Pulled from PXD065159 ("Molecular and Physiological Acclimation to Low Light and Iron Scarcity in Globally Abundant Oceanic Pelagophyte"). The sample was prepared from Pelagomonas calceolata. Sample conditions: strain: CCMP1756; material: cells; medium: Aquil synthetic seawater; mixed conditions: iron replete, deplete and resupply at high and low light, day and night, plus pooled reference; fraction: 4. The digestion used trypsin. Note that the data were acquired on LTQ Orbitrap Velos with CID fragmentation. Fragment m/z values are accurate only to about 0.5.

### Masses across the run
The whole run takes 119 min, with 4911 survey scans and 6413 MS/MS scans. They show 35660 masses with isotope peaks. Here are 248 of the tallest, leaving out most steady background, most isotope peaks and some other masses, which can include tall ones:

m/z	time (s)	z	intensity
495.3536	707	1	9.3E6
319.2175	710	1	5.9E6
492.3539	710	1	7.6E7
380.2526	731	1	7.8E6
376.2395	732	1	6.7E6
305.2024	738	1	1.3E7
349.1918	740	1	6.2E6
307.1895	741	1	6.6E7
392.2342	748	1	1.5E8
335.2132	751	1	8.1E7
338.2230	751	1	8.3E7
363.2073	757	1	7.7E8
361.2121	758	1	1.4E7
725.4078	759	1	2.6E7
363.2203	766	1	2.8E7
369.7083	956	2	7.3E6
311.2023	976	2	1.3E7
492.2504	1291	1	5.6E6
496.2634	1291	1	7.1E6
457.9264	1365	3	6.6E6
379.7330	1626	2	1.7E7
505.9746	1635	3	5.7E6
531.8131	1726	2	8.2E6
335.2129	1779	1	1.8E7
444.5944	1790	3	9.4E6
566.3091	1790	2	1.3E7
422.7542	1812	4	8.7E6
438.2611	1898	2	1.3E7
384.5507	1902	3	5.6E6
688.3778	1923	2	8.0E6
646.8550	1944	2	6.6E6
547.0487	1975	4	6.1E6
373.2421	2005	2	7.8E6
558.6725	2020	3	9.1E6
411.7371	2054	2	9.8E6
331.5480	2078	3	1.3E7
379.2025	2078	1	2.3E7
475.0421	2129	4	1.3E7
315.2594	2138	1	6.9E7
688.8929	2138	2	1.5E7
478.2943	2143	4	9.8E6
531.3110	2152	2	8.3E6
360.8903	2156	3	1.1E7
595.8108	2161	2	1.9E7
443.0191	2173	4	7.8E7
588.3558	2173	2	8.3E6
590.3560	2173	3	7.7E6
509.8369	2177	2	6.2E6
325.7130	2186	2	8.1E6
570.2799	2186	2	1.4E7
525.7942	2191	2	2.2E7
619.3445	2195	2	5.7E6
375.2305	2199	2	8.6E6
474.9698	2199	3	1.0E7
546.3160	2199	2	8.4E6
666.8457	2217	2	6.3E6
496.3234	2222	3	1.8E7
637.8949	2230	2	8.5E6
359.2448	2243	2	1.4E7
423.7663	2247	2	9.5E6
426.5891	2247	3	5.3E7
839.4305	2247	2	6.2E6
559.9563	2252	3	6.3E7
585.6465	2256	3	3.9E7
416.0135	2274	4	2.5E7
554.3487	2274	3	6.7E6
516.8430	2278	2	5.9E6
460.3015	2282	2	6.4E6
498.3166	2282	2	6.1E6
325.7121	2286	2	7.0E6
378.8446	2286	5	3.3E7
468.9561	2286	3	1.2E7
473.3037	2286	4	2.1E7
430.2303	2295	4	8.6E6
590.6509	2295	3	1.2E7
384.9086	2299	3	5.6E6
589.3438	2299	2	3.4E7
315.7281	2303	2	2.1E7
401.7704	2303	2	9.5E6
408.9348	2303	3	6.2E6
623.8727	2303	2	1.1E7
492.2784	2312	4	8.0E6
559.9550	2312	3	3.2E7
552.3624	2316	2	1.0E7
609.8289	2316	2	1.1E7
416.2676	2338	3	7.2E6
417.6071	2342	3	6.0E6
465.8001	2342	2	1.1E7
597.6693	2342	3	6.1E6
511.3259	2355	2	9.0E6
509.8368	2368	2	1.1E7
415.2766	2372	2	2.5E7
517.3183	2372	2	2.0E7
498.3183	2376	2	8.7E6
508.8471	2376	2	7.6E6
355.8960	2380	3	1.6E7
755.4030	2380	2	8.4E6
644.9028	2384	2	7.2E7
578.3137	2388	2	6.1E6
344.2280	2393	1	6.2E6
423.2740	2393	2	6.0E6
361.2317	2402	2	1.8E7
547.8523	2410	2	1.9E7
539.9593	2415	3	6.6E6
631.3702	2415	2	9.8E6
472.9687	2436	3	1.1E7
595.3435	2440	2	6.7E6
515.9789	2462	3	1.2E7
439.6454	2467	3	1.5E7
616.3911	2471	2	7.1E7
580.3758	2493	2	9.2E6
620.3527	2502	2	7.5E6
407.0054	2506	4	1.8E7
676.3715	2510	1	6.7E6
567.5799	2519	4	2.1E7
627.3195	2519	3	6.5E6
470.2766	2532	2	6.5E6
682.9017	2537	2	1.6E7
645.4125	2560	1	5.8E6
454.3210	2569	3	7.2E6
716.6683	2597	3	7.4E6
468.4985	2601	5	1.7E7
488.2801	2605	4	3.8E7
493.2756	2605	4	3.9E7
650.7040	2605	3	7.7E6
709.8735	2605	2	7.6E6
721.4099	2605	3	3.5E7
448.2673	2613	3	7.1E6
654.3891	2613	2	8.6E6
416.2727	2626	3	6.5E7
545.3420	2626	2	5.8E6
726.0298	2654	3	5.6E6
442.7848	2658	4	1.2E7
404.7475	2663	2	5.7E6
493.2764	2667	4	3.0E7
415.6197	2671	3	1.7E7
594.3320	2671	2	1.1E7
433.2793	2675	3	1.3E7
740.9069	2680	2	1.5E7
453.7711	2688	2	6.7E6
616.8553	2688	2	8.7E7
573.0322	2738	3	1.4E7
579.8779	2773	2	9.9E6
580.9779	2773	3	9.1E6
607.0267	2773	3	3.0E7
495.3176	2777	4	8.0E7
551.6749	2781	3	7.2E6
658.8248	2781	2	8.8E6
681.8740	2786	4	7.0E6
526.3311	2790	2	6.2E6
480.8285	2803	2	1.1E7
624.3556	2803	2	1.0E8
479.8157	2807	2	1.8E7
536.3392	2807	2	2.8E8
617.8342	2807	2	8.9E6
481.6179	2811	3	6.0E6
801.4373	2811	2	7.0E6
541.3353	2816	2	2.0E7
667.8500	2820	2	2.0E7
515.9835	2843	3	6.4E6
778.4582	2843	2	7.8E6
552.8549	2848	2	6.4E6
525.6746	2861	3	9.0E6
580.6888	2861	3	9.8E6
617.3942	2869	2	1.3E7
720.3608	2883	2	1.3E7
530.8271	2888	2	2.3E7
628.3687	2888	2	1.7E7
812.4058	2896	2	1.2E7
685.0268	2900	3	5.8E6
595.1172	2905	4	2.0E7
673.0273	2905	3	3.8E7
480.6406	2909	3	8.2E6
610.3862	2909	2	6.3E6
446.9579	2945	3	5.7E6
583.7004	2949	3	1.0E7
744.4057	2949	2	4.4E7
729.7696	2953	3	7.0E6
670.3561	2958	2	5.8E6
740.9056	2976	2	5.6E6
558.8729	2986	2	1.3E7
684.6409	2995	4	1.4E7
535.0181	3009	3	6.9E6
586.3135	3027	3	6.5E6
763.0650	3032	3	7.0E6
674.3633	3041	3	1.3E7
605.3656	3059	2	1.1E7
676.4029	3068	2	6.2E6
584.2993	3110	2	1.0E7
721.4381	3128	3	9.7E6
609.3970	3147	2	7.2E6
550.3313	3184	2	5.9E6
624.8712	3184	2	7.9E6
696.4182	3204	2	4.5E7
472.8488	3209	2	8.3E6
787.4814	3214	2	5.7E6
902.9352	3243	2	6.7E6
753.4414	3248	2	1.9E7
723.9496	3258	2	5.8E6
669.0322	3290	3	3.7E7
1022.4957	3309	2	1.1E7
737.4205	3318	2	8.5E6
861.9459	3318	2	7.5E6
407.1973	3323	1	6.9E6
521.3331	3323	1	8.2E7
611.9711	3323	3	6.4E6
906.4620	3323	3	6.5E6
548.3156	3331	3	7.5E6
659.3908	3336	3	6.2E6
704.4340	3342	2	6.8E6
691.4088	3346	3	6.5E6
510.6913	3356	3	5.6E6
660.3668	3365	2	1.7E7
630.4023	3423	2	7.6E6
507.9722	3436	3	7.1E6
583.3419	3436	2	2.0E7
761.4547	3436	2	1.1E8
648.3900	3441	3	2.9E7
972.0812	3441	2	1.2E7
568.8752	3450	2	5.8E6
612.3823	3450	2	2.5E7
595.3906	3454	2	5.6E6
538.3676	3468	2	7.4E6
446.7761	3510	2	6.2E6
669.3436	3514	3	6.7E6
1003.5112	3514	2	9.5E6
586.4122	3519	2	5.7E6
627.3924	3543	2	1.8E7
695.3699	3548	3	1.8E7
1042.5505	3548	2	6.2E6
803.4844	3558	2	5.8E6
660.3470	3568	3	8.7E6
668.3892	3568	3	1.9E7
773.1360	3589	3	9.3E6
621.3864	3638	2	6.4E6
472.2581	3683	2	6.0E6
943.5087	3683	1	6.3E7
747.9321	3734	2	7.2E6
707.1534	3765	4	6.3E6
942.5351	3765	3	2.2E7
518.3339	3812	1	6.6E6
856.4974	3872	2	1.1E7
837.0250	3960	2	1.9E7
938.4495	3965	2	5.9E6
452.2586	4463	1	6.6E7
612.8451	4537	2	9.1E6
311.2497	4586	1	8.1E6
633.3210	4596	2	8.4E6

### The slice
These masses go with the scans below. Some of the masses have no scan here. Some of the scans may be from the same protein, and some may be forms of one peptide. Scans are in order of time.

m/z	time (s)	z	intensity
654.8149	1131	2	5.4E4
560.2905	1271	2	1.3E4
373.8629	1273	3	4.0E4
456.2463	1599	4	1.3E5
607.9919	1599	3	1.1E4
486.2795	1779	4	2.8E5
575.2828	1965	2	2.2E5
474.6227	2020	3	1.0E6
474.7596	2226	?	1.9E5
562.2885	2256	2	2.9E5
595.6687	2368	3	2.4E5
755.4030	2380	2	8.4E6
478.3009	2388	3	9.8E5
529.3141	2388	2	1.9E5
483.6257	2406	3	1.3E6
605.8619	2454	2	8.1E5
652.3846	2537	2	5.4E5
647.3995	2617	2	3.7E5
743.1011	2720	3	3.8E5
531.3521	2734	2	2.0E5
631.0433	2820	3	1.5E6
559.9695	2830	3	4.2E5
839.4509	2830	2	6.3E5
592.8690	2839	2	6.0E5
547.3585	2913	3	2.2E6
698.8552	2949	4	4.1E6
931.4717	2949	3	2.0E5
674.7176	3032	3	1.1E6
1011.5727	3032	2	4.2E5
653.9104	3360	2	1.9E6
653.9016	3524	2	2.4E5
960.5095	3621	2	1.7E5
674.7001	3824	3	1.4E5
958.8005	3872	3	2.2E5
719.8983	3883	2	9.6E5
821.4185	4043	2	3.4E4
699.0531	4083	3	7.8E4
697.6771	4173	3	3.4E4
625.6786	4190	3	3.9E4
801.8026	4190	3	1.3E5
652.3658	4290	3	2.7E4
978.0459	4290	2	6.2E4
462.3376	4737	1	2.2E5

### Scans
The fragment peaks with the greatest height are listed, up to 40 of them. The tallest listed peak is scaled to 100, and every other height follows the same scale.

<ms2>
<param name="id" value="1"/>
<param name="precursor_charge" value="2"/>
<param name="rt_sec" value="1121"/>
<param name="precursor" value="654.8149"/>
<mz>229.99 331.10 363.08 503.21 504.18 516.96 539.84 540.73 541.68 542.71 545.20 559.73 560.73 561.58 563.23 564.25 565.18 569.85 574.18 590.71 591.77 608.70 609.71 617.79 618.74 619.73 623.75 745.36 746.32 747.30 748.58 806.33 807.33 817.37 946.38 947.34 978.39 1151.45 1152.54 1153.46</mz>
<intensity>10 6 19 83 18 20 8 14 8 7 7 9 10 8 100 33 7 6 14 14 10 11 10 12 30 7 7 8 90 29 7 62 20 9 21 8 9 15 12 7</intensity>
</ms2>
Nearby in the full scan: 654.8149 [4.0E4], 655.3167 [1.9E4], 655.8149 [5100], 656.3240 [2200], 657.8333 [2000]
Likeliest peptide: [TMT6plex]-TGDAGDAESTR (99%)
Marked peaks:
y3	363.08
y5	563.23
y8	806.33
y10	978.39
b1	331.10
b3	503.21
b4	574.18
b6	746.32
b7	817.37
b8	946.38
y5-H2O	545.20
b3 isotope	504.18
y5 isotope	564.25
b6 isotope	747.30
y8 isotope	807.33
b8 isotope	947.34

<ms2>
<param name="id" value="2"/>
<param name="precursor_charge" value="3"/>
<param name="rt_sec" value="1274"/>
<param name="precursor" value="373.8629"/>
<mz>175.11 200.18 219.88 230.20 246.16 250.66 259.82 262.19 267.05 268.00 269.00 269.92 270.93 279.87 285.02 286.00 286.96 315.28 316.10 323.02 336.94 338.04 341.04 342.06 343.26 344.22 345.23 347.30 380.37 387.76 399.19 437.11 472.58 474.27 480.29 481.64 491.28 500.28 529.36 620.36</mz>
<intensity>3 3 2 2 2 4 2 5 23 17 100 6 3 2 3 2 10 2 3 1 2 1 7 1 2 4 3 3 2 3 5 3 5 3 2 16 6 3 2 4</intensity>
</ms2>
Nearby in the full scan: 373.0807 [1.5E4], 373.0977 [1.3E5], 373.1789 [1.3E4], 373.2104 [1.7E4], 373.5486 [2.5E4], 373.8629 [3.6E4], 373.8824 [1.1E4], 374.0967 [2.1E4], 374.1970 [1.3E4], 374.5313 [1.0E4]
Likeliest peptide: [TMT6plex]-GGFETHSR (99%)
Marked peaks:
y1	175.11
y2	262.19
y3	399.19
y4	500.28
y4 2+	250.66
b2	344.22
b3	491.28
b4	620.36

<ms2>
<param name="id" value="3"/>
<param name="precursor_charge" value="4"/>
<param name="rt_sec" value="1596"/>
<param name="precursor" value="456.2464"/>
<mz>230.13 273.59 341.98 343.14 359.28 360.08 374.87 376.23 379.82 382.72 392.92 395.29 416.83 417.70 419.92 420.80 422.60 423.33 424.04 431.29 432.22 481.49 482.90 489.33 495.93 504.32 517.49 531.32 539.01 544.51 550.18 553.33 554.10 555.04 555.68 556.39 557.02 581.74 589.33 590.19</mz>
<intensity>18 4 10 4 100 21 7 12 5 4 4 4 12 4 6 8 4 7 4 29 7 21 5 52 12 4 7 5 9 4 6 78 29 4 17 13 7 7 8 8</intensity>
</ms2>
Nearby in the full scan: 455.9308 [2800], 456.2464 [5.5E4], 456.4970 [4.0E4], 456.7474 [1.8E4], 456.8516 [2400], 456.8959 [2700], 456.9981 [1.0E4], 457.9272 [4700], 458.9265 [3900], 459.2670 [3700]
Likeliest peptide: [TMT6plex]-C[Carbamidomethyl]RVTDEDGQRK[TMT6plex] (98%)
Marked peaks:
y1	376.23
y5 2+	416.83
y6 2+	481.49
y7 2+	539.01
y8 2+	589.33
b5 2+	431.29
b6 2+	495.93
b7 2+	553.33
y4 2+ or y1-NH3	359.28

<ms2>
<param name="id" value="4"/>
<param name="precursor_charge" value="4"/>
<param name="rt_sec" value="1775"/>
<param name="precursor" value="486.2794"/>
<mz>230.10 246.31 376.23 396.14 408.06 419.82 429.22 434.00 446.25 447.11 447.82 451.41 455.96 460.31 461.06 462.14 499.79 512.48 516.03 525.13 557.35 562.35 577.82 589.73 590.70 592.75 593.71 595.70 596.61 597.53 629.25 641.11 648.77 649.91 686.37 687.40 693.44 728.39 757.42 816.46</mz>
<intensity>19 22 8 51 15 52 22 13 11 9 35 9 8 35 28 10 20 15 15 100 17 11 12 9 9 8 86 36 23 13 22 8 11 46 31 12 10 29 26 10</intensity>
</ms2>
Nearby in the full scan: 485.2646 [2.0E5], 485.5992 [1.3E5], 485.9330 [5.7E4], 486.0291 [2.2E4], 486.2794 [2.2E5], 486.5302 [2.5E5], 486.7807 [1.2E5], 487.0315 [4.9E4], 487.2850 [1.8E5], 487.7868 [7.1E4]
Likeliest peptide: [TMT6plex]-GAAQEAHEK[TMT6plex]DAK[TMT6plex] (99%)
Marked peaks:
y1	376.23
y3	562.35
y4 2+	460.31
y5 2+	525.13
y6 2+	593.71
y6 3+	396.14
y7 2+	629.25
y7 3+	419.82
y8 2+	693.44
b3	429.22
b4	557.35
b5	686.37
b7 2+	447.82
b8 2+	512.48
b6 or y9 2+	757.42
b5 isotope	687.40

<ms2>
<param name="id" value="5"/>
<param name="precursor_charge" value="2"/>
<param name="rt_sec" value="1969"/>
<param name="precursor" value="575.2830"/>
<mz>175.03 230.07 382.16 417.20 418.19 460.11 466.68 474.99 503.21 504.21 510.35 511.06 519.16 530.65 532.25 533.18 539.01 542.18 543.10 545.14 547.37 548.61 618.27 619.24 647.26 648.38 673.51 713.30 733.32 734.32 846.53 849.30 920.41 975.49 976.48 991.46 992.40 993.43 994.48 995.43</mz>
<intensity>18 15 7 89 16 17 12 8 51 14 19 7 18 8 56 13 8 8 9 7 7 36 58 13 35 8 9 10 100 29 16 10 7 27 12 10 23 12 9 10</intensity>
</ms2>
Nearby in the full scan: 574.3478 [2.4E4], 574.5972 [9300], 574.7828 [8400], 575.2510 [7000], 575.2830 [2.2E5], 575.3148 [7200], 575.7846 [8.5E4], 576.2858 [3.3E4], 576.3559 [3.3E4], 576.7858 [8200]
Likeliest peptide: [TMT6plex]-ASDDDLER (99%)
Marked peaks:
y1	175.03
y3	417.20
y4	532.25
y5	647.26
y6 2+	382.16
y7	849.30
b3	503.21
b4	618.27
b5	733.32
b7	975.49
y3 isotope	418.19
b3 isotope	504.21
y4 isotope	533.18
b4 isotope	619.24
y5 isotope	648.38
b5 isotope	734.32
b7 isotope	976.48

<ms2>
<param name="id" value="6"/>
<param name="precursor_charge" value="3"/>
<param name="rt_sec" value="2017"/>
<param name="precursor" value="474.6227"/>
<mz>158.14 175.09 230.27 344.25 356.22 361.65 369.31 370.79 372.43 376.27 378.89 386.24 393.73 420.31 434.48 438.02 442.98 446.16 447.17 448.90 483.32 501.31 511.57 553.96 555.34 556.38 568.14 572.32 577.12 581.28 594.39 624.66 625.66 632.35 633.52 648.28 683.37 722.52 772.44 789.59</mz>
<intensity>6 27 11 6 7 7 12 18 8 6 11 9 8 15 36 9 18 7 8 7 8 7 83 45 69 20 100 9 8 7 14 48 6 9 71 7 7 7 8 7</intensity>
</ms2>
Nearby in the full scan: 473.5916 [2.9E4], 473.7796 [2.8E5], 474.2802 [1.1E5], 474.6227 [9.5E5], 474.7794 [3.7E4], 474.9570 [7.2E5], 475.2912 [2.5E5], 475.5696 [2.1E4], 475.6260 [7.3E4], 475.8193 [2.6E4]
Likeliest peptide: [TMT6plex]-RPQQQPGILR (99%)
Marked peaks:
y1	175.09
y5	555.34
y6	683.37
b1	386.24
b2	483.32
b5 2+	434.48
b7 2+	511.57
b8 2+	568.14
b9 2+	624.66
y1-NH3	158.14
b3-NH3	594.39
b4-NH3	722.52
y5 isotope	556.38

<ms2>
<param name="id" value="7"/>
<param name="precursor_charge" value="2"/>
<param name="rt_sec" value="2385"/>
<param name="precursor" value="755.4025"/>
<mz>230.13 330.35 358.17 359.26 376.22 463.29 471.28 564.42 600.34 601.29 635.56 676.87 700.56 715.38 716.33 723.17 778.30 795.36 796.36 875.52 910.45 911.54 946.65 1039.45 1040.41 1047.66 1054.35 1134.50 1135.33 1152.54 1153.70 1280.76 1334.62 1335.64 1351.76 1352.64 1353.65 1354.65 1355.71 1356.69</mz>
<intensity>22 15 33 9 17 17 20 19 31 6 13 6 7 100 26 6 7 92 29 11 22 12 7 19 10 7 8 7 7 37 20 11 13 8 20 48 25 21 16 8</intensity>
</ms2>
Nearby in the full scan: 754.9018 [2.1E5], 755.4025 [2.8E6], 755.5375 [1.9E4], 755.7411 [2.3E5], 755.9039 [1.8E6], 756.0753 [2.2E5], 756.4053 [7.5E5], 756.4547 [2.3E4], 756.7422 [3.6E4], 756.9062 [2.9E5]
Likeliest peptide: [TMT6plex]-QLEDC[Carbamidomethyl]ATSK[TMT6plex] (99%)
Marked peaks:
y1	376.22
y2	463.29
y3	564.42
y4	635.56
y5	795.36
y6	910.45
y7	1039.45
y8	1152.54
b1	358.17
b2	471.28
b3	600.34
b4	715.38
b5	875.52
b7	1047.66
y5-NH3	778.30
a1	330.35
b3 isotope	601.29
b4 isotope	716.33
y5 isotope	796.36
y6 isotope	911.54
y7 isotope	1040.41
y8 isotope	1153.70

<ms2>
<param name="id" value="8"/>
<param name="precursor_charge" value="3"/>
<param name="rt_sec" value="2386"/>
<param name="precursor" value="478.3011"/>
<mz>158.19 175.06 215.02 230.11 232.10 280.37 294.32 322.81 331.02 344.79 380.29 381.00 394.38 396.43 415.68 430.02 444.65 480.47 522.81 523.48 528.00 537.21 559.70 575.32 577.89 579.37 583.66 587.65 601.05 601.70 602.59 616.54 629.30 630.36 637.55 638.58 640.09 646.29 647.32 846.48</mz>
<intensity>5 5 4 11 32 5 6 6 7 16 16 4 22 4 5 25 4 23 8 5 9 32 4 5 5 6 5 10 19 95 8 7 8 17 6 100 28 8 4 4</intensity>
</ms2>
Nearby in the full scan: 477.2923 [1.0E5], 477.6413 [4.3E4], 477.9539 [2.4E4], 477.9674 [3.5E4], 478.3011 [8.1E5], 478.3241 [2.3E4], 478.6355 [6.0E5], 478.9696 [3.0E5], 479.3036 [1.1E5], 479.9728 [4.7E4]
Likeliest peptide: [TMT6plex]-K[TMT6plex]TVATLEGR (99%)
Marked peaks:
y1	175.06
y2	232.10
y5	575.32
y6	646.29
y8	846.48
b1	587.65
b1 2+	294.32
b2 2+	344.79
b3 2+	394.38
b4 2+	430.02
b5 2+	480.47
b6 2+	537.21
b7 2+	601.70
b8 2+	630.36
y2-NH3	215.02
y6-NH3	629.30
b6-H2O 2+	528.00
y6 isotope	647.32

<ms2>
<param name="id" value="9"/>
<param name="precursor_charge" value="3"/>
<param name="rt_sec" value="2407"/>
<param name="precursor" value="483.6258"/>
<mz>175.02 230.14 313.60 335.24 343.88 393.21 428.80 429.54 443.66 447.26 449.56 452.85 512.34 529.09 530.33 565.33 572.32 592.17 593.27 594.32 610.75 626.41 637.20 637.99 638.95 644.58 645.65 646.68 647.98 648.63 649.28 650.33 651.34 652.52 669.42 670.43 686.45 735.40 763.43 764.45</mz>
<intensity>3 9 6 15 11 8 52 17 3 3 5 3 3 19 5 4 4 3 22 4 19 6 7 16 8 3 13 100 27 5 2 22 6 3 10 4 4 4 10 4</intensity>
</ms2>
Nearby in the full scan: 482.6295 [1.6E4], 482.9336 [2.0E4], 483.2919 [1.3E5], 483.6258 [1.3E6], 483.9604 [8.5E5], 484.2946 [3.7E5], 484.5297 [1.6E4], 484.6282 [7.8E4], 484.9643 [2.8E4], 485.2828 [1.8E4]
Likeliest peptide: [TMT6plex]-YAEGLPGK[TMT6plex]R (95%)
Marked peaks:
y1	175.02
y4	686.45
y4 2+	343.88
y6 2+	428.80
y8 2+	529.09
b1	393.21
b3	593.27
b4	650.33
b5	763.43
b8 2+	637.99
y3-NH3	572.32
y4-NH3	669.42
a3	565.33
b3 isotope	594.32
b4 isotope	651.34
y4-NH3 isotope	670.43
b5 isotope	764.45

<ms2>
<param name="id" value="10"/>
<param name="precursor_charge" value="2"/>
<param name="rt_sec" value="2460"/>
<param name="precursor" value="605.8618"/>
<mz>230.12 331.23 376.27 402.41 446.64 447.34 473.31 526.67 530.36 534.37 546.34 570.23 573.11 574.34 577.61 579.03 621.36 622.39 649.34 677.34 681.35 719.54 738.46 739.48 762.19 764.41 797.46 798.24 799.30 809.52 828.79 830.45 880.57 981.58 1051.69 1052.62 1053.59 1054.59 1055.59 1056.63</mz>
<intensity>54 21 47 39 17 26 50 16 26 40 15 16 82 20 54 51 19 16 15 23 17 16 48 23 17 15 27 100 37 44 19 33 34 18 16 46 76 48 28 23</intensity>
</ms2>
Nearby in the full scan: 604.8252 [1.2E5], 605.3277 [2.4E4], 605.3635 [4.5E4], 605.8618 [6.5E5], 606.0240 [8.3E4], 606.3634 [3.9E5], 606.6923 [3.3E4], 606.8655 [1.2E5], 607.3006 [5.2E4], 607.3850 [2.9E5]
Likeliest peptide: [TMT6plex]-TAAGFSAK[TMT6plex] (99%)
Marked peaks:
y1	376.27
y2	447.34
y3	534.37
y4	681.35
y5	738.46
y6	809.52
y7	880.57
b1	331.23
b2	402.41
b3	473.31
b4	530.36
b5	677.34
b6	764.41
y5 isotope	739.48

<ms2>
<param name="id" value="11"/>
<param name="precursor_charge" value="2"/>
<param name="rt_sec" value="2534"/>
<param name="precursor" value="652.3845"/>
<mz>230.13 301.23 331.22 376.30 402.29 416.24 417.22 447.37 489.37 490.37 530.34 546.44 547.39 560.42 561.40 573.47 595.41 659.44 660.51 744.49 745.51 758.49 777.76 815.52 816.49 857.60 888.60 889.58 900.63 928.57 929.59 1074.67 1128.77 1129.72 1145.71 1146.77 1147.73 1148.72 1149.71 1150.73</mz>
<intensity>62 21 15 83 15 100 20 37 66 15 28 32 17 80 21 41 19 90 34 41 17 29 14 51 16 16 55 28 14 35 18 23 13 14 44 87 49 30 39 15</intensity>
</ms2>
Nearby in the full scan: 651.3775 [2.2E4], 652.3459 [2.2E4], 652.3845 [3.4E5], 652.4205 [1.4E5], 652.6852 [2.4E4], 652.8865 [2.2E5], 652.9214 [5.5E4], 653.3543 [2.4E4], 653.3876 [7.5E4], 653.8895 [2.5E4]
Likeliest peptide: [TMT6plex]-ADNDVALK[TMT6plex] (99%)
Marked peaks:
y1	376.30
y2	489.37
y3	560.42
y4	659.44
y6	888.60
b1	301.23
b2	416.24
b3	530.34
b5	744.49
b6	815.52
b7	928.57
b2 isotope	417.22
y2 isotope	490.37
y3 isotope	561.40
y4 isotope	660.51
b5 isotope	745.51
b6 isotope	816.49
y6 isotope	889.58
b7 isotope	929.59

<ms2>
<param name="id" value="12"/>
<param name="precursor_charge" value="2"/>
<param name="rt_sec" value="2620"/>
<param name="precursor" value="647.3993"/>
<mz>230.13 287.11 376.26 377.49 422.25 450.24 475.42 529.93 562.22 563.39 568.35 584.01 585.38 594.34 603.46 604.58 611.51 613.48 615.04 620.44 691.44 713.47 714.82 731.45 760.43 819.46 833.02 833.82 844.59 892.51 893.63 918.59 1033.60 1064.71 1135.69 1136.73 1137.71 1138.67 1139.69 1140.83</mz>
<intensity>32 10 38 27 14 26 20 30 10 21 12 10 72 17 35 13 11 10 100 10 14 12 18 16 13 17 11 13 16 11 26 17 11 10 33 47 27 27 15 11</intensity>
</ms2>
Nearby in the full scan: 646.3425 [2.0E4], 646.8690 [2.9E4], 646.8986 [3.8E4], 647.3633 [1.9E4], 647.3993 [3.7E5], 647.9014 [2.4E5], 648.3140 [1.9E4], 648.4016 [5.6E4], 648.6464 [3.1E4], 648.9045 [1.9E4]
Likeliest peptide: [TMT6plex]-GYIQQVK[TMT6plex] (99%)
Marked peaks:
y1	376.26
y2	475.42
y3	603.46
y4	731.45
y5	844.59
b1	287.11
b2	450.24
b3	563.39
b4	691.44
b5	819.46
b6	918.59
y3-H2O	585.38
y4-H2O	713.47
a2	422.25
y3 isotope	604.58

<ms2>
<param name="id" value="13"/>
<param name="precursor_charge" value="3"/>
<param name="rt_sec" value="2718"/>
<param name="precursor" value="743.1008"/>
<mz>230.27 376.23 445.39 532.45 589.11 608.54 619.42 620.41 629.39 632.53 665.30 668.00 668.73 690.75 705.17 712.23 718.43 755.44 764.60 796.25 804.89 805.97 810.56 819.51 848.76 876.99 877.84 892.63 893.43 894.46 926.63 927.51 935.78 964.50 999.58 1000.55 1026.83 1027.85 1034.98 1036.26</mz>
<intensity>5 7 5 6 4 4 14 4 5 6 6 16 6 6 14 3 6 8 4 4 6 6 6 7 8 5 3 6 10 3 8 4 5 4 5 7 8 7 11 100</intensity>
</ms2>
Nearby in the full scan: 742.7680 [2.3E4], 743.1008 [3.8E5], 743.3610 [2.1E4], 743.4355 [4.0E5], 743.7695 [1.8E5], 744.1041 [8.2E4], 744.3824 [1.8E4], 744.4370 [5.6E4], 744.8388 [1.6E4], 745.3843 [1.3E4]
Likeliest peptide: [TMT6plex]-GSAYGVEASK[TMT6plex]TVSGVK[TMT6plex] (99%)
Marked peaks:
y1	376.23
y3	532.45
y4	619.42
y5	718.43
y6	819.51
y8 2+	632.53
y9 2+	668.00
y12 2+	810.56
b5	665.30
b7	893.43
b8	964.50
b10 2+	705.17
b11 2+	755.44
b12 2+	804.89
b13 2+	848.76
b14 2+	876.99
b15 2+	926.63
y4 isotope	620.41
b7 isotope	894.46

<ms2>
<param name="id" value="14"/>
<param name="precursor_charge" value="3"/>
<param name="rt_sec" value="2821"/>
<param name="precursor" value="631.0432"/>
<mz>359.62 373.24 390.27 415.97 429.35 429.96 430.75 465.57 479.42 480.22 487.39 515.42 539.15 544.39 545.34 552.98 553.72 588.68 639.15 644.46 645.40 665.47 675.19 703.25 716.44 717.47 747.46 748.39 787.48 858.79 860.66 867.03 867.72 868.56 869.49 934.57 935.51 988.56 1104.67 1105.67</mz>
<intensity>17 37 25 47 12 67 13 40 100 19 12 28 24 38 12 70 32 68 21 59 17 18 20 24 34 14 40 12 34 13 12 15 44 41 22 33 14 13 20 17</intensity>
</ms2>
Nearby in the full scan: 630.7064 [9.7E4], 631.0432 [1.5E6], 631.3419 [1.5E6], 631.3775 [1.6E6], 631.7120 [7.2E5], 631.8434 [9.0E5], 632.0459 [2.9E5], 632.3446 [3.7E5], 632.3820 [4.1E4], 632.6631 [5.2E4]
Likeliest peptide: [TMT6plex]-K[TMT6plex]GTLVFATAGPNTR (99%)
Marked peaks:
y3	390.27
y4	487.39
y5	544.39
y7	716.44
y8	787.48
y9	934.57
b2	644.46
b4 2+	429.96
b5 2+	479.42
b6	1104.67
b6 2+	552.98
b7 2+	588.68
b8 2+	639.15
b10 2+	703.25
b9-H2O 2+	665.47
b3 2+ or y3-NH3	373.24
b4 or b13 2+	858.79
y5 isotope	545.34
b2 isotope	645.40
y7 isotope	717.47
y9 isotope	935.51
b6 isotope	1105.67

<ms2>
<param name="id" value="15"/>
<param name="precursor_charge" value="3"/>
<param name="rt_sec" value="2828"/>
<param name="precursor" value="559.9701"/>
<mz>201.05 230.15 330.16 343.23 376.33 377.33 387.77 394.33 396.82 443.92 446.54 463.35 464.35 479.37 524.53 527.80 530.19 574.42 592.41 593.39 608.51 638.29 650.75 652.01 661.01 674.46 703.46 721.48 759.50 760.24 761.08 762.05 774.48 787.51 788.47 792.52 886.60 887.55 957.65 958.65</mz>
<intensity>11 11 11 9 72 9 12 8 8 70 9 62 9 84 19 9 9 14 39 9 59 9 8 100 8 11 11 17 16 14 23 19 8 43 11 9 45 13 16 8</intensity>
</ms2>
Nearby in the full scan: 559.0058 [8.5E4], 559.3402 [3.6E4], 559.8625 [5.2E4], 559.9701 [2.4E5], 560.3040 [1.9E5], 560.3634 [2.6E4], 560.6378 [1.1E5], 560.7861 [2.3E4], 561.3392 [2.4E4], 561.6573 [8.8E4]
Likeliest peptide: [TMT6plex]-EADEIVAEESK[TMT6plex] (99%)
Marked peaks:
y1	376.33
y2	463.35
y3	592.41
y4	721.48
y5	792.52
y5 2+	396.82
y6 2+	446.54
b4	674.46
b5	787.51
b5 2+	394.33
b6	886.60
b6 2+	443.92
b7	957.65
b7 2+	479.37
b9 2+	608.51
b10 2+	652.01
y3-H2O	574.42
y4-H2O	703.46
y5-H2O	774.48
y5-H2O 2+	387.77
y1 isotope	377.33
y2 isotope	464.35
y3 isotope	593.39
b5 isotope	788.47
b6 isotope	887.55
b7 isotope	958.65

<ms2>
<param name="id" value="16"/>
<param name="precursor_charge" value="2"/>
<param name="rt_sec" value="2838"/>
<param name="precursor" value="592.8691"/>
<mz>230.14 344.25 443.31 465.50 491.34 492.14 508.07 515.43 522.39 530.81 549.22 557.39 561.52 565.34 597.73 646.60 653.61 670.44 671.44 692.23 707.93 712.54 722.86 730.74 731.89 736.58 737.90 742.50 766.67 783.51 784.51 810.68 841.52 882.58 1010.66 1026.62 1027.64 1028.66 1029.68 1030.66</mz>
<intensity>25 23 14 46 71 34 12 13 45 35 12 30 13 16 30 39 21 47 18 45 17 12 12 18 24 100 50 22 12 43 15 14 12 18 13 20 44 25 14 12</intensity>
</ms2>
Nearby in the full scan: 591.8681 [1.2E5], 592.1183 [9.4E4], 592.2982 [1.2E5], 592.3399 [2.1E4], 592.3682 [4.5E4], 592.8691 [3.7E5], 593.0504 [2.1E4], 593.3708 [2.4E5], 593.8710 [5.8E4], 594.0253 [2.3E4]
Likeliest peptide: [TMT6plex]-NVNLIVQR (99%)
Marked peaks:
y4	515.43
y6	742.50
y7	841.52
b1	344.25
b2	443.31
b3	557.39
b4	670.44
b5	783.51
b6	882.58
b7	1010.66
b4 isotope	671.44
b5 isotope	784.51

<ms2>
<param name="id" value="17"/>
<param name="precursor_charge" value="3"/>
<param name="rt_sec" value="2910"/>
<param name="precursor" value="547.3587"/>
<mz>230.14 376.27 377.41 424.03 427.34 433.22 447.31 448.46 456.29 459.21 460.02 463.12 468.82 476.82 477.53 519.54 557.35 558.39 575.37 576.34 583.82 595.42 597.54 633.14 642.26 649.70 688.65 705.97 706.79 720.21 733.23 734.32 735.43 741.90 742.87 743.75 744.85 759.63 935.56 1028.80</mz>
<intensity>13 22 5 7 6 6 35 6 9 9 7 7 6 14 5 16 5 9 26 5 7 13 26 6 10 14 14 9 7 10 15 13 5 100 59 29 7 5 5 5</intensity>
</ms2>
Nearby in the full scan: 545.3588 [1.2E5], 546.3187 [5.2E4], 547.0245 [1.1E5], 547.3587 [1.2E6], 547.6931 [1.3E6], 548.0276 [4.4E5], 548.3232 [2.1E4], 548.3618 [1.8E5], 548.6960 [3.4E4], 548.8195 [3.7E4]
Likeliest peptide: [TMT6plex]-LLRPATALQAK[TMT6plex] (99%)
Marked peaks:
y1	376.27
y2	447.31
y3	575.37
y4	688.65
y5	759.63
y10 2+	649.70
b2	456.29
b7 2+	476.82
b9 2+	597.54
b10 2+	633.14
y3-H2O	557.35
y3-NH3	558.39
y9-H2O 2+	583.82
b3-NH3	595.42
b7-NH3	935.56
y1 isotope	377.41
y2 isotope	448.46
y3 isotope	576.34

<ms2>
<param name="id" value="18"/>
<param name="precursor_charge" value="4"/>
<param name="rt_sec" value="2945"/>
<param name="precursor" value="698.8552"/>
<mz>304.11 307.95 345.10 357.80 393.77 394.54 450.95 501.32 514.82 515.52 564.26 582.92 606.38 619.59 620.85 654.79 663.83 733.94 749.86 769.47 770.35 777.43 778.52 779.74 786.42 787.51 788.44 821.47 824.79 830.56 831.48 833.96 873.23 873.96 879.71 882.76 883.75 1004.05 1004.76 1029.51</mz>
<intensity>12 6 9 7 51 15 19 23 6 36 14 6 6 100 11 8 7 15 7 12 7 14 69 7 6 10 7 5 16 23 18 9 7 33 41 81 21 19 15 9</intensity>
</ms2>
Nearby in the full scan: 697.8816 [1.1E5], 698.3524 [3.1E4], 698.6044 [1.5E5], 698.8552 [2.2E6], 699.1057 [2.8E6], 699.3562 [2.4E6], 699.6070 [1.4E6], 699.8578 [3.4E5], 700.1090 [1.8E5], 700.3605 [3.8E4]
Likeliest peptide: [TMT6plex]-RVEGDNEPLSNDFK[TMT6plex]WNEER (99%)
Marked peaks:
y2	304.11
y7 2+	619.59
y9 2+	733.94
y10 2+	777.43
y11 2+	833.96
y12 2+	882.76
y14 2+	1004.05
b3 2+	307.95
b5	786.42
b5 2+	393.77
b6 2+	450.95
b7	1029.51
b7 2+	515.52
b8 2+	564.26
b12 2+	778.52
b16 3+	787.51
b17 3+	830.56
b10-H2O 2+	654.79
b5-NH3 or b12-H2O 2+	769.47

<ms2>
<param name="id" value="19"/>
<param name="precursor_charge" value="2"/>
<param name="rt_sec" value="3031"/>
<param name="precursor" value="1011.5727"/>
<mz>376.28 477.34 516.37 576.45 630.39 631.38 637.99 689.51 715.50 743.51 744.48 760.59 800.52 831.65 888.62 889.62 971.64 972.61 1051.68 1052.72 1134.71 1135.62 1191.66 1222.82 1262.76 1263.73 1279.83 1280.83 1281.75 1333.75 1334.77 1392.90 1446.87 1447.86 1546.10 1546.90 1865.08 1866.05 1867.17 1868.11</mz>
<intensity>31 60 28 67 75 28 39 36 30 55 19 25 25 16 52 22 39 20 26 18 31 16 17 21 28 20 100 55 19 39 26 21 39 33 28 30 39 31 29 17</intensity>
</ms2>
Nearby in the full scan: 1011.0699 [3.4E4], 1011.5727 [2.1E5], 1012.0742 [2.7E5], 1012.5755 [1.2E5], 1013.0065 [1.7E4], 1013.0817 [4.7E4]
Likeliest peptide: [TMT6plex]-TANNIGGNYGAAIVTK[TMT6plex] (99%)
Marked peaks:
y1	376.28
y2	477.34
y3	576.45
y4	689.51
y5	760.59
y6	831.65
y7	888.62
y8	1051.68
y10	1222.82
y11	1279.83
y12	1392.90
b3	516.37
b4	630.39
b5	743.51
b6	800.52
b8	971.64
b9	1134.71
b10	1191.66
b11	1262.76
b12	1333.75
b13	1446.87
a5	715.50
b4 isotope	631.38
b5 isotope	744.48
y7 isotope	889.62
b8 isotope	972.61
y8 isotope	1052.72
b9 isotope	1135.62
b11 isotope	1263.73
y11 isotope	1280.83
b12 isotope	1334.77
b13 isotope	1447.86

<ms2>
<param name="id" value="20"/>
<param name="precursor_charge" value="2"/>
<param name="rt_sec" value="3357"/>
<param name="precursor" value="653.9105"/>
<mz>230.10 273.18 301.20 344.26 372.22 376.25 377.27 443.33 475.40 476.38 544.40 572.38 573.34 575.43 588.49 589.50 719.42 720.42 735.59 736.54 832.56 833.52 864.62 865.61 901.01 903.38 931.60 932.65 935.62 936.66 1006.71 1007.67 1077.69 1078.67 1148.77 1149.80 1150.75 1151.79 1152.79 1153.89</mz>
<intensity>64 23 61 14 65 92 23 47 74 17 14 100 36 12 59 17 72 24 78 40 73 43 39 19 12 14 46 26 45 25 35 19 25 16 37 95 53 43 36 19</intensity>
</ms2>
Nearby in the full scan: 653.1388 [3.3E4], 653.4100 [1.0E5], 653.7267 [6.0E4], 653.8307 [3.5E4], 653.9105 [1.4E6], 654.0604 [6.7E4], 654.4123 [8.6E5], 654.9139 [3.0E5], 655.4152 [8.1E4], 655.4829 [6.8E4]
Likeliest peptide: [TMT6plex]-AAAEFLVK[TMT6plex] (99%)
Marked peaks:
y1	376.25
y2	475.40
y3	588.49
y4	735.59
y5	864.62
y6	935.62
y7	1006.71
b1	301.20
b2	372.22
b3	443.33
b4	572.38
b5	719.42
b6	832.56
b7	931.60
a1	273.18
a2	344.26
a4	544.40
y1 isotope	377.27
y2 isotope	476.38
b4 isotope	573.34
y3 isotope	589.50
b5 isotope	720.42
y4 isotope	736.54
b6 isotope	833.52
y5 isotope	865.61
b7 isotope	932.65
y6 isotope	936.66
y7 isotope	1007.67

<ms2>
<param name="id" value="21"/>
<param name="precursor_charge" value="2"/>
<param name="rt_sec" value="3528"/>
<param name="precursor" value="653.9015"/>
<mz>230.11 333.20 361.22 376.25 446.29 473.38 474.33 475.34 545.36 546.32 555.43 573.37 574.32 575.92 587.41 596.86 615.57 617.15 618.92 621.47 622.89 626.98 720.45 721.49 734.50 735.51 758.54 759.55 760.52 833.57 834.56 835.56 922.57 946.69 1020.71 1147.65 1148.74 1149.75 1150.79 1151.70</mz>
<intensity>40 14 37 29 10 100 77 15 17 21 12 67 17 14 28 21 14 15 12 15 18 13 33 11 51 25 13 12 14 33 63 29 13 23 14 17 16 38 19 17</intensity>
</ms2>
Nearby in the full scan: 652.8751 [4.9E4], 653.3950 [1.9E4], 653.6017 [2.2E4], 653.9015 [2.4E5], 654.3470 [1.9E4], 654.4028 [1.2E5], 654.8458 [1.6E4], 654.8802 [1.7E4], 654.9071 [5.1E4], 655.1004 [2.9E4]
Likeliest peptide: [TMT6plex]-MLVFNPK[TMT6plex] (99%)
Marked peaks:
y1	376.25
y2	473.38
y3	587.41
y4	734.50
y5	833.57
y6	946.69
b1	361.22
b3	573.37
b4	720.45
b5	834.56
b3-H2O	555.43
a1	333.20
a2	446.29
a3	545.36
b3 isotope	574.32
b4 isotope	721.49
y4 isotope	735.51
b5 isotope	835.56

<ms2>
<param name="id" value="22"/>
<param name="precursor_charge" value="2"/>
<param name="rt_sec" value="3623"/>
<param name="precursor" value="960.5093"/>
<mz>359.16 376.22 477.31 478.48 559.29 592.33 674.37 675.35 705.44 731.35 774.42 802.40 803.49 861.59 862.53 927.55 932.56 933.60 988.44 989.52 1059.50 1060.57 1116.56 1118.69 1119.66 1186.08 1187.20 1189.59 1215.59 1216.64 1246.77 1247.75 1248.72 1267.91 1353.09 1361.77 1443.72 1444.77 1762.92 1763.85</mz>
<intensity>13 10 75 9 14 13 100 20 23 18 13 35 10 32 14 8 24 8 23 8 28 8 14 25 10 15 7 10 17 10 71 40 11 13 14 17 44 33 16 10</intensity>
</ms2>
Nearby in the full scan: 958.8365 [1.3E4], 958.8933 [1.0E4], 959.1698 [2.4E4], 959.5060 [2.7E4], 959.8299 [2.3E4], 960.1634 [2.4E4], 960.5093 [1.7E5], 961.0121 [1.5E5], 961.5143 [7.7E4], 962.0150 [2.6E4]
Likeliest peptide: unassigned

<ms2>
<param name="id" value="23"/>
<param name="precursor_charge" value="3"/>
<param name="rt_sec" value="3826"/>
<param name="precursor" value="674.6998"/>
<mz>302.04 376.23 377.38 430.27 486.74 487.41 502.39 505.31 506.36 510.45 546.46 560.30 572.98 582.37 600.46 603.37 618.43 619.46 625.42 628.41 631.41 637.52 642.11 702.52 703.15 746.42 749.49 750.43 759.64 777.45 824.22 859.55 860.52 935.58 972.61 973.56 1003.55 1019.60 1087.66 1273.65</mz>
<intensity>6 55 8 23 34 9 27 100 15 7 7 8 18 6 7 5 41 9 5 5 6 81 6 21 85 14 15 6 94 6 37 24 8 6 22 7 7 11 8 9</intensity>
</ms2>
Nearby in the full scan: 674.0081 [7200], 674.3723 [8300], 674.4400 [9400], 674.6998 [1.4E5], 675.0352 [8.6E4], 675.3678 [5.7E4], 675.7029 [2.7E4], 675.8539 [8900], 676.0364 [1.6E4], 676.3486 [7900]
Likeliest peptide: [TMT6plex]-SATAADIIDGEMLEK[TMT6plex] (99%)
Marked peaks:
y1	376.23
y2	505.31
y3	618.43
y4	749.49
y6	935.58
y8 2+	582.37
b4	560.30
b5	631.41
b6	746.42
b7	859.55
b7 2+	430.27
b8	972.61
b8 2+	486.74
b9	1087.66
b10 2+	572.98
b11	1273.65
b11 2+	637.52
b12 2+	703.15
b13 2+	759.64
b14 2+	824.22
y3-H2O	600.46
b11-H2O 2+	628.41
a5	603.37
y1 isotope	377.38
y2 isotope	506.36
y3 isotope	619.46
b8 isotope	973.56

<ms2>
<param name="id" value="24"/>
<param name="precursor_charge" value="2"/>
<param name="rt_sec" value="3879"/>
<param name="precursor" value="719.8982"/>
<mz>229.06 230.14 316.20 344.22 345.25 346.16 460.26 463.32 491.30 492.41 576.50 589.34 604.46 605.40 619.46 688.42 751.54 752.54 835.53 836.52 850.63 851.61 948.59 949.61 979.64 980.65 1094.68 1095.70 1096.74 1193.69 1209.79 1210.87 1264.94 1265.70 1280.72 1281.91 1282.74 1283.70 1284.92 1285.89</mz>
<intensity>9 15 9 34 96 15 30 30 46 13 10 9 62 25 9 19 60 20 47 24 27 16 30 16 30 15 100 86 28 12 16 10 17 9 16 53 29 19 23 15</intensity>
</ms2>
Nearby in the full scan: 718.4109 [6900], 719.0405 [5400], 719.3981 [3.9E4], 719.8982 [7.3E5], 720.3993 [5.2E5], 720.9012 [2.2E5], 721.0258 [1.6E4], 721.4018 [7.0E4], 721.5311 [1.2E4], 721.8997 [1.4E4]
Likeliest peptide: [TMT6plex]-NFLFVEDVAR (99%)
Marked peaks:
y3	345.25
y4	460.26
y5	589.34
y6	688.42
y7	835.53
y8	948.59
y9	1095.70
b1	344.22
b2	491.30
b3	604.46
b4	751.54
b5	850.63
b6	979.64
b7	1094.68
b8	1193.69
a1	316.20
a2	463.32
a3	576.50
b2 isotope	492.41
b3 isotope	605.40
b4 isotope	752.54
y7 isotope	836.52
b5 isotope	851.61
y8 isotope	949.61
b6 isotope	980.65
y9 isotope	1096.74

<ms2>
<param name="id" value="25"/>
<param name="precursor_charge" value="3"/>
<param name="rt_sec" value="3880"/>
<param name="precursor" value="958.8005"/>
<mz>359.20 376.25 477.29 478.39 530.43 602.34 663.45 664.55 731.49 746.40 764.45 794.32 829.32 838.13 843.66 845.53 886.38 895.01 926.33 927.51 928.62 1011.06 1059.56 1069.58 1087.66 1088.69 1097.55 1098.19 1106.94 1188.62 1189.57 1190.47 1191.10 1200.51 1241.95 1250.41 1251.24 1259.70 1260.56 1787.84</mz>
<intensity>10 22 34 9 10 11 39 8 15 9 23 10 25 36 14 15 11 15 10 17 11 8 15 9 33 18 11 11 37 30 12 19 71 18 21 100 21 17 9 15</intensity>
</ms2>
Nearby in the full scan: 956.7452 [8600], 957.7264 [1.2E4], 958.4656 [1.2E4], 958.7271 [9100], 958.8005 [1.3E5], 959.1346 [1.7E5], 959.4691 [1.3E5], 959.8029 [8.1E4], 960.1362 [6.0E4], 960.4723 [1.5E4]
Likeliest peptide: [TMT6plex]-GDTVENLTEANDDALC[Carbamidomethyl]YTWTK[TMT6plex] (99%)
Marked peaks:
y1	376.25
y2	477.29
y3	663.45
y4	764.45
y5	927.51
y6	1087.66
y7	1200.51
b4	602.34
b5	731.49
b6	845.53
b8	1059.56
b8 2+	530.43
b9	1188.62
b10	1259.70
b14 2+	838.13
b15	1787.84
b18 2+	1106.94
b20 2+	1250.41
y1-NH3	359.20
y4-H2O	746.40
y6-H2O	1069.58
b18-H2O 2+	1097.55
b19-H2O 2+	1190.47
y2 isotope	478.39
y3 isotope	664.55
y5 isotope	928.62
y6 isotope	1088.69
b9 isotope	1189.57
b10 isotope	1260.56

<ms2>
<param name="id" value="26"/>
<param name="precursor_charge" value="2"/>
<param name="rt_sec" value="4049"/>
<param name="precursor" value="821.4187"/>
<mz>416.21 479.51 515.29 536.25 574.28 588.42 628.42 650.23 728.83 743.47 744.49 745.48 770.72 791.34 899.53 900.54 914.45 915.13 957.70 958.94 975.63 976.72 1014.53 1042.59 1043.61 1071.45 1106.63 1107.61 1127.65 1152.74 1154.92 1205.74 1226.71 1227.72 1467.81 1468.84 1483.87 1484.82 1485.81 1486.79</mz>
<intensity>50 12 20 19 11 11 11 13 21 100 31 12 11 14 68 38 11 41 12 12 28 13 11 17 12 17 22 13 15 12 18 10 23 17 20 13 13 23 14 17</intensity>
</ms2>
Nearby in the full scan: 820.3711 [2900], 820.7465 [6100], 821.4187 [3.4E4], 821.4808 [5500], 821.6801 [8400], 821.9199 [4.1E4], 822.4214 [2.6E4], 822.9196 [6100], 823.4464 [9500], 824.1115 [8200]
Likeliest peptide: [TMT6plex]-ADVLDAYEVFDR (99%)
Marked peaks:
y4	536.25
y7	899.53
y8	1014.53
y9	1127.65
y10	1226.71
b2	416.21
b3	515.29
b4	628.42
b5	743.47
b8	1106.63
b9	1205.74
b11	1467.81
b5 isotope	744.49
y7 isotope	900.54
b8 isotope	1107.61
y10 isotope	1227.72
b11 isotope	1468.84

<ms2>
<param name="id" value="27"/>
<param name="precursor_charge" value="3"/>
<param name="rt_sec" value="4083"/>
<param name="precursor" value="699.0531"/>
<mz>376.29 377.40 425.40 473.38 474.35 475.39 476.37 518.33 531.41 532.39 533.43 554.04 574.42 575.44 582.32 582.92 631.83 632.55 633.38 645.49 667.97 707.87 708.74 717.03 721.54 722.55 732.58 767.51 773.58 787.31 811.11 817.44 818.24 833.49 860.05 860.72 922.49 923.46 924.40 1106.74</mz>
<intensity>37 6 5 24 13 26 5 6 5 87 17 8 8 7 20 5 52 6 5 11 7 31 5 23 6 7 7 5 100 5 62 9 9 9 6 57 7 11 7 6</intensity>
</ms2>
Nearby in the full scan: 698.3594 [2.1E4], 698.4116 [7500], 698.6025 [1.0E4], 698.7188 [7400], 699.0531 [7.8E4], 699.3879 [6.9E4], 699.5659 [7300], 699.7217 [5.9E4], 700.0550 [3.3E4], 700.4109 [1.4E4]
Likeliest peptide: [TMT6plex]-WMC[Carbamidomethyl]GSALAGVTSLGVK[TMT6plex] (99%)
Marked peaks:
y1	376.29
y2	475.39
y3	532.39
y4	645.49
y5	732.58
y6	833.49
b6	922.49
b8 2+	554.04
b9 2+	582.32
b10 2+	631.83
b14 2+	811.11
b15 2+	860.72
b12-H2O 2+	717.03
b13-H2O 2+	773.58
y1 isotope	377.40
y2 isotope	476.37
y3 isotope	533.43

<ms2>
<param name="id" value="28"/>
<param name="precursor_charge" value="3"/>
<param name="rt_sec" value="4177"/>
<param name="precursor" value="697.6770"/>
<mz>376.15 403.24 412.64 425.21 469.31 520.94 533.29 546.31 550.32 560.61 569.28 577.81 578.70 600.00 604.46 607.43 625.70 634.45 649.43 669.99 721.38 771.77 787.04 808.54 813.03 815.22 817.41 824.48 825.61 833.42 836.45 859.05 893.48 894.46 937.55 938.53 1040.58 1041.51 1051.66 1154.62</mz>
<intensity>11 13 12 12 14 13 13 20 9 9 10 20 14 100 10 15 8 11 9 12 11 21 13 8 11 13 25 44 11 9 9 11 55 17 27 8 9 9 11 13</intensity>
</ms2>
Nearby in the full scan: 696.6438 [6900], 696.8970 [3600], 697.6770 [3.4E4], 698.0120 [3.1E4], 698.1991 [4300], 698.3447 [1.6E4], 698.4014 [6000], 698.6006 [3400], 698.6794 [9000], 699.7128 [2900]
Likeliest peptide: [TMT6plex]-TSQMFINFGDNGFLDR (99%)
Marked peaks:
y3	403.24
y4	550.32
y5	607.43
y6	721.38
y7	836.45
y8	893.48
y9	1040.58
y9 2+	520.94
y10	1154.62
y10 2+	577.81
y11 2+	634.45
b3	546.31
b5	824.48
b6	937.55
b7	1051.66
b8 2+	600.00
b12 2+	771.77
y4-NH3	533.29
a4	649.43
b5 isotope	825.61
y8 isotope	894.46
b6 isotope	938.53

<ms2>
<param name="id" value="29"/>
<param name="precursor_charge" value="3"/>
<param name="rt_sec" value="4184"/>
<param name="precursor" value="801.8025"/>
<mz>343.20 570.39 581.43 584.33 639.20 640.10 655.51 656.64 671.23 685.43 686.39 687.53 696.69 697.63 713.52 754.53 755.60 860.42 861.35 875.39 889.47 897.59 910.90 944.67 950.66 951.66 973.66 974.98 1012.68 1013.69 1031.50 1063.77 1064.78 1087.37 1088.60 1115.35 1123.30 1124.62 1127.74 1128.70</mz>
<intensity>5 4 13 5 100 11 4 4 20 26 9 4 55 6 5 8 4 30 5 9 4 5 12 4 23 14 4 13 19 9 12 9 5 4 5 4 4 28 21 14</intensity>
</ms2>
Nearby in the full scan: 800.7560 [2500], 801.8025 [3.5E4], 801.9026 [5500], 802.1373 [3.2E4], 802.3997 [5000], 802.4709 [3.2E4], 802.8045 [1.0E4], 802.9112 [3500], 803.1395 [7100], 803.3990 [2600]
Likeliest peptide: [TMT6plex]-LLNDVLDDGRIPVVAPIAAGR (99%)
Marked peaks:
y6	584.33
y7	655.51
y8	754.53
y10	950.66
y11	1063.77
y13 2+	639.20
y14 2+	696.69
y17 2+	860.42
y19 2+	974.98
y20 2+	1031.50
b3	570.39
b4	685.43
b6	897.59
b7	1012.68
b8	1127.74
b10 2+	671.23
b14 2+	875.39
b15 2+	910.90
b20 2+	1115.35
b4 isotope	686.39
y8 isotope	755.60
y10 isotope	951.66
b7 isotope	1013.69
y11 isotope	1064.78
b8 isotope	1128.70

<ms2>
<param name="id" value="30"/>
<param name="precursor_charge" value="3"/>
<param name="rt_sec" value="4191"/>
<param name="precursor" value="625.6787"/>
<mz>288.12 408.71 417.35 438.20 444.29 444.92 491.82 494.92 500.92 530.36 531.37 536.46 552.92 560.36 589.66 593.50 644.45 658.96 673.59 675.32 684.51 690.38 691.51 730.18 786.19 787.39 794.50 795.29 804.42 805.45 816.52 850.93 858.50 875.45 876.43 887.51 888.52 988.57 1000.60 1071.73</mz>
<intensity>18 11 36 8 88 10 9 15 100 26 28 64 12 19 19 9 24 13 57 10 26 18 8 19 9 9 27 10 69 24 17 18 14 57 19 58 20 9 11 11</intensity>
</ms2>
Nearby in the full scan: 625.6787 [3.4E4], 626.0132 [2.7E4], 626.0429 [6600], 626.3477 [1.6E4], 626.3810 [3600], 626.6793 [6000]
Likeliest peptide: [TMT6plex]-STIIGDALANC[Carbamidomethyl]LELR (99%)
Marked peaks:
y2	288.12
y3	417.35
y4	530.36
y5	690.38
y6	804.42
y7	875.45
y7 2+	438.20
y8	988.57
y8 2+	494.92
b3	531.37
b4	644.45
b6	816.52
b7	887.51
b7 2+	444.29
b8	1000.60
b8 2+	500.92
b9	1071.73
b9 2+	536.46
b10 2+	593.50
b11 2+	673.59
b12 2+	730.18
b13 2+	794.50
b14 2+	850.93
b8-H2O 2+	491.82
y5 isotope	691.51
y6 isotope	805.45
y7 isotope	876.43
b7 isotope	888.52

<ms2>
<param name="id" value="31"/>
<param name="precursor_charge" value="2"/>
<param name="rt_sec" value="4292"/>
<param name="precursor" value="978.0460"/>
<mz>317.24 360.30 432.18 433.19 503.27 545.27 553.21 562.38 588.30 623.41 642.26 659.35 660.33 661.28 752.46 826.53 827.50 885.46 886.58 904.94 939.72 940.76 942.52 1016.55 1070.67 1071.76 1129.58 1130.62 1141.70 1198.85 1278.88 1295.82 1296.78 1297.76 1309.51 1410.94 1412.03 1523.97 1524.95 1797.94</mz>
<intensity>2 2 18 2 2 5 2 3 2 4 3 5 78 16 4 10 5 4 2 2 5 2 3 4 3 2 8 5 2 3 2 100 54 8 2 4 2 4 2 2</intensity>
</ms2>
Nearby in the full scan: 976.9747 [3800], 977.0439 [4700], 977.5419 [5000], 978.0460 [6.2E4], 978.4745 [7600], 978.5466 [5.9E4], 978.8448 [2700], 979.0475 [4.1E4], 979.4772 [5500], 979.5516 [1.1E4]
Likeliest peptide: [TMT6plex]-SDLDPGAMLPGVAILTR (99%)
Marked peaks:
y8	826.53
y9	939.72
y10	1070.67
y11	1141.70
y12	1198.85
y13	1295.82
y14	1410.94
y15	1523.97
b1	317.24
b2	432.18
b3	545.27
b4	660.33
b7	885.46
b8	1016.55
b9	1129.58
y11-H2O 2+	562.38
b4-H2O	642.26
b2 isotope	433.19
b4 isotope	661.28
y8 isotope	827.50
b7 isotope	886.58
y9 isotope	940.76
y10 isotope	1071.76
b9 isotope	1130.62
y13 isotope	1296.78
y14 isotope	1412.03
y15 isotope	1524.95

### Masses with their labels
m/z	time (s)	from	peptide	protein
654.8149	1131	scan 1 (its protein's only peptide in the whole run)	[TMT6plex]-TGDAGDAESTR	AAA+ ATPase domain-containing protein (A0A8J2SXL4) (rests on one peptide)
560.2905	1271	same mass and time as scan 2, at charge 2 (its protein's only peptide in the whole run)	[TMT6plex]-GGFETHSR	PH domain-containing protein (A0A8J2SX27) (rests on one peptide)
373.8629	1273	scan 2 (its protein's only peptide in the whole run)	[TMT6plex]-GGFETHSR	PH domain-containing protein (A0A8J2SX27) (rests on one peptide)
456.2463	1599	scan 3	[TMT6plex]-C[Carbamidomethyl]RVTDEDGQRK[TMT6plex]	Methylenetetrahydrofolate reductase (NAD(P)H) (A0A8J2SLS5)
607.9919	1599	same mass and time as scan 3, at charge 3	[TMT6plex]-C[Carbamidomethyl]RVTDEDGQRK[TMT6plex]	Methylenetetrahydrofolate reductase (NAD(P)H) (A0A8J2SLS5)
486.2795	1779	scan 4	[TMT6plex]-GAAQEAHEK[TMT6plex]DAK[TMT6plex]	Nicotinate-nucleotide pyrophosphorylase [carboxylating] (A0A8J2SX04)
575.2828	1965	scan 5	[TMT6plex]-ASDDDLER	Importin N-terminal domain-containing protein (A0A7S3ZW75)
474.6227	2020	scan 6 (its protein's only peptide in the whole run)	[TMT6plex]-RPQQQPGILR	Protein transport protein Sec61 subunit beta (A0A8J2WQC4) (rests on one peptide)
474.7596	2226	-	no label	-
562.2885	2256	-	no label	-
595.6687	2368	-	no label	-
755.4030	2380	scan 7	[TMT6plex]-QLEDC[Carbamidomethyl]ATSK[TMT6plex]	Photosystem I reaction center subunit III (A0A7S4A0R8)
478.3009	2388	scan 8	[TMT6plex]-K[TMT6plex]TVATLEGR	Photosystem I reaction center subunit III (A0A7S4A0R8)
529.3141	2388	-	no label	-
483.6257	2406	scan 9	[TMT6plex]-YAEGLPGK[TMT6plex]R	Serine hydroxymethyltransferase (A0A8J2X2G0)
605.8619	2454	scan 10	[TMT6plex]-TAAGFSAK[TMT6plex]	Nicotinate-nucleotide pyrophosphorylase [carboxylating] (A0A8J2SX04)
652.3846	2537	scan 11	[TMT6plex]-ADNDVALK[TMT6plex]	Methylenetetrahydrofolate reductase (NAD(P)H) (A0A8J2SLS5)
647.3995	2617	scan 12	[TMT6plex]-GYIQQVK[TMT6plex]	Serine hydroxymethyltransferase (A0A8J2X2G0)
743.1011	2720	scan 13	[TMT6plex]-GSAYGVEASK[TMT6plex]TVSGVK[TMT6plex]	Uncharacterized protein (A0A8J2WJS6)
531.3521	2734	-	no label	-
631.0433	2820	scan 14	[TMT6plex]-K[TMT6plex]GTLVFATAGPNTR	Peptidyl-prolyl cis-trans isomerase (A0A8J2S9F6)
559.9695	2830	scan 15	[TMT6plex]-EADEIVAEESK[TMT6plex]	J domain-containing protein (A0A8J2S7K2)
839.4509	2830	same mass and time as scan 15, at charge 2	[TMT6plex]-EADEIVAEESK[TMT6plex]	J domain-containing protein (A0A8J2S7K2)
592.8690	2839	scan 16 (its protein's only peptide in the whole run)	[TMT6plex]-NVNLIVQR	Beta-adaptin appendage C-terminal subdomain domain-containing protein (A0A8J2SIB4) (rests on one peptide)
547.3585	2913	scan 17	[TMT6plex]-LLRPATALQAK[TMT6plex]	Uncharacterized protein (A0A7S3ZZH8)
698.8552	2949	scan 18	[TMT6plex]-RVEGDNEPLSNDFK[TMT6plex]WNEER	Aminotransferase class I/classII large domain-containing protein (A0A7S3ZS11)
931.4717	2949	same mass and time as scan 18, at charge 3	[TMT6plex]-RVEGDNEPLSNDFK[TMT6plex]WNEER	Aminotransferase class I/classII large domain-containing protein (A0A7S3ZS11)
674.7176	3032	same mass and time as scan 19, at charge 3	[TMT6plex]-TANNIGGNYGAAIVTK[TMT6plex]	Aminotransferase class I/classII large domain-containing protein (A0A7S3ZS11)
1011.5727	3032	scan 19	[TMT6plex]-TANNIGGNYGAAIVTK[TMT6plex]	Aminotransferase class I/classII large domain-containing protein (A0A7S3ZS11)
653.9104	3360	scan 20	[TMT6plex]-AAAEFLVK[TMT6plex]	NAD(P)-binding domain-containing protein (A0A8J2SVE1)
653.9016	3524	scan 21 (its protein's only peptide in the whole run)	[TMT6plex]-MLVFNPK[TMT6plex]	a variant or close relative of Mitogen-activated protein kinase (A0A8J2WYE0) (rests on one peptide)
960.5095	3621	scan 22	no label	-
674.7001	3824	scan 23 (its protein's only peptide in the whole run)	[TMT6plex]-SATAADIIDGEMLEK[TMT6plex]	ABC1 atypical kinase-like domain-containing protein (A0A7S3ZKD4) (rests on one peptide)
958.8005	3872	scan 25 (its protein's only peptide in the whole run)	[TMT6plex]-GDTVENLTEANDDALC[Carbamidomethyl]YTWTK[TMT6plex]	Elongation factor 1-gamma (A0A8J2WRT9) (rests on one peptide)
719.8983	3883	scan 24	[TMT6plex]-NFLFVEDVAR	NAD(P)-binding domain-containing protein (A0A8J2SVE1)
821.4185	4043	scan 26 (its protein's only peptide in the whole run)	[TMT6plex]-ADVLDAYEVFDR	Potassium channel domain-containing protein (A0A8J2WTB4) (rests on one peptide)
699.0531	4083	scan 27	[TMT6plex]-WMC[Carbamidomethyl]GSALAGVTSLGVK[TMT6plex]	Uncharacterized protein (A0A8J2WJS6)
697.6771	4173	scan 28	[TMT6plex]-TSQMFINFGDNGFLDR	Peptidyl-prolyl cis-trans isomerase (A0A8J2S9F6)
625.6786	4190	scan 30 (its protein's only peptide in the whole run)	[TMT6plex]-STIIGDALANC[Carbamidomethyl]LELR	arginine--tRNA ligase (A0A7S4E8Q8) (rests on one peptide)
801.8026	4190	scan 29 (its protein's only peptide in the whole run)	[TMT6plex]-LLNDVLDDGRIPVVAPIAAGR	acetylglutamate kinase (A0A8J2S7C4) (rests on one peptide)
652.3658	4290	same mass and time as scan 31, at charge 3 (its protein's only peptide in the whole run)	[TMT6plex]-SDLDPGAMLPGVAILTR	Uncharacterized protein (A0A7S4E2F4) (rests on one peptide)
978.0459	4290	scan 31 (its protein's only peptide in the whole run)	[TMT6plex]-SDLDPGAMLPGVAILTR	Uncharacterized protein (A0A7S4E2F4) (rests on one peptide)
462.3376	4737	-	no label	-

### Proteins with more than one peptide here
- Scans 3 and 11: 2 peptides of Methylenetetrahydrofolate reductase (NAD(P)H) (PECAL_2P26530, A0A8J2SLS5). These scans cover residues 180-190 and 280-287 of its 360 residues.
- Scans 4 and 10: 2 peptides of Nicotinate-nucleotide pyrophosphorylase [carboxylating] (PECAL_6P06290, A0A8J2SX04). These scans cover residues 13-24 and 229-236 of its 334 residues.
- Scans 7 and 8: 2 peptides of Photosystem I reaction center subunit III (PCAL00307_LOCUS15782, A0A7S4A0R8). These scans cover residues 66-74 and 82-90 of its 223 residues.
- Scans 9 and 12: 2 peptides of Serine hydroxymethyltransferase (PECAL_5P21750, A0A8J2X2G0). These scans cover residues 109-117 and 356-362 of its 515 residues.
- Scans 13 and 27: 2 peptides of Uncharacterized protein (PECAL_3P14360, A0A8J2WJS6). These scans cover residues 137-152 and 271-286 of its 329 residues.
- Scans 14 and 28: 2 peptides of Peptidyl-prolyl cis-trans isomerase (PECAL_1P26280, A0A8J2S9F6). These scans cover residues 128-157 of its 213 residues.
- Scans 18 and 19: 2 peptides of Aminotransferase class I/classII large domain-containing protein (PCAL00307_LOCUS7466, A0A7S3ZS11). These scans cover residues 280-295 and 439-457 of its 930 residues.
- Scans 20 and 24: 2 peptides of NAD(P)-binding domain-containing protein (PECAL_5P25770, A0A8J2SVE1). These scans cover residues 177-184 and 237-246 of its 361 residues.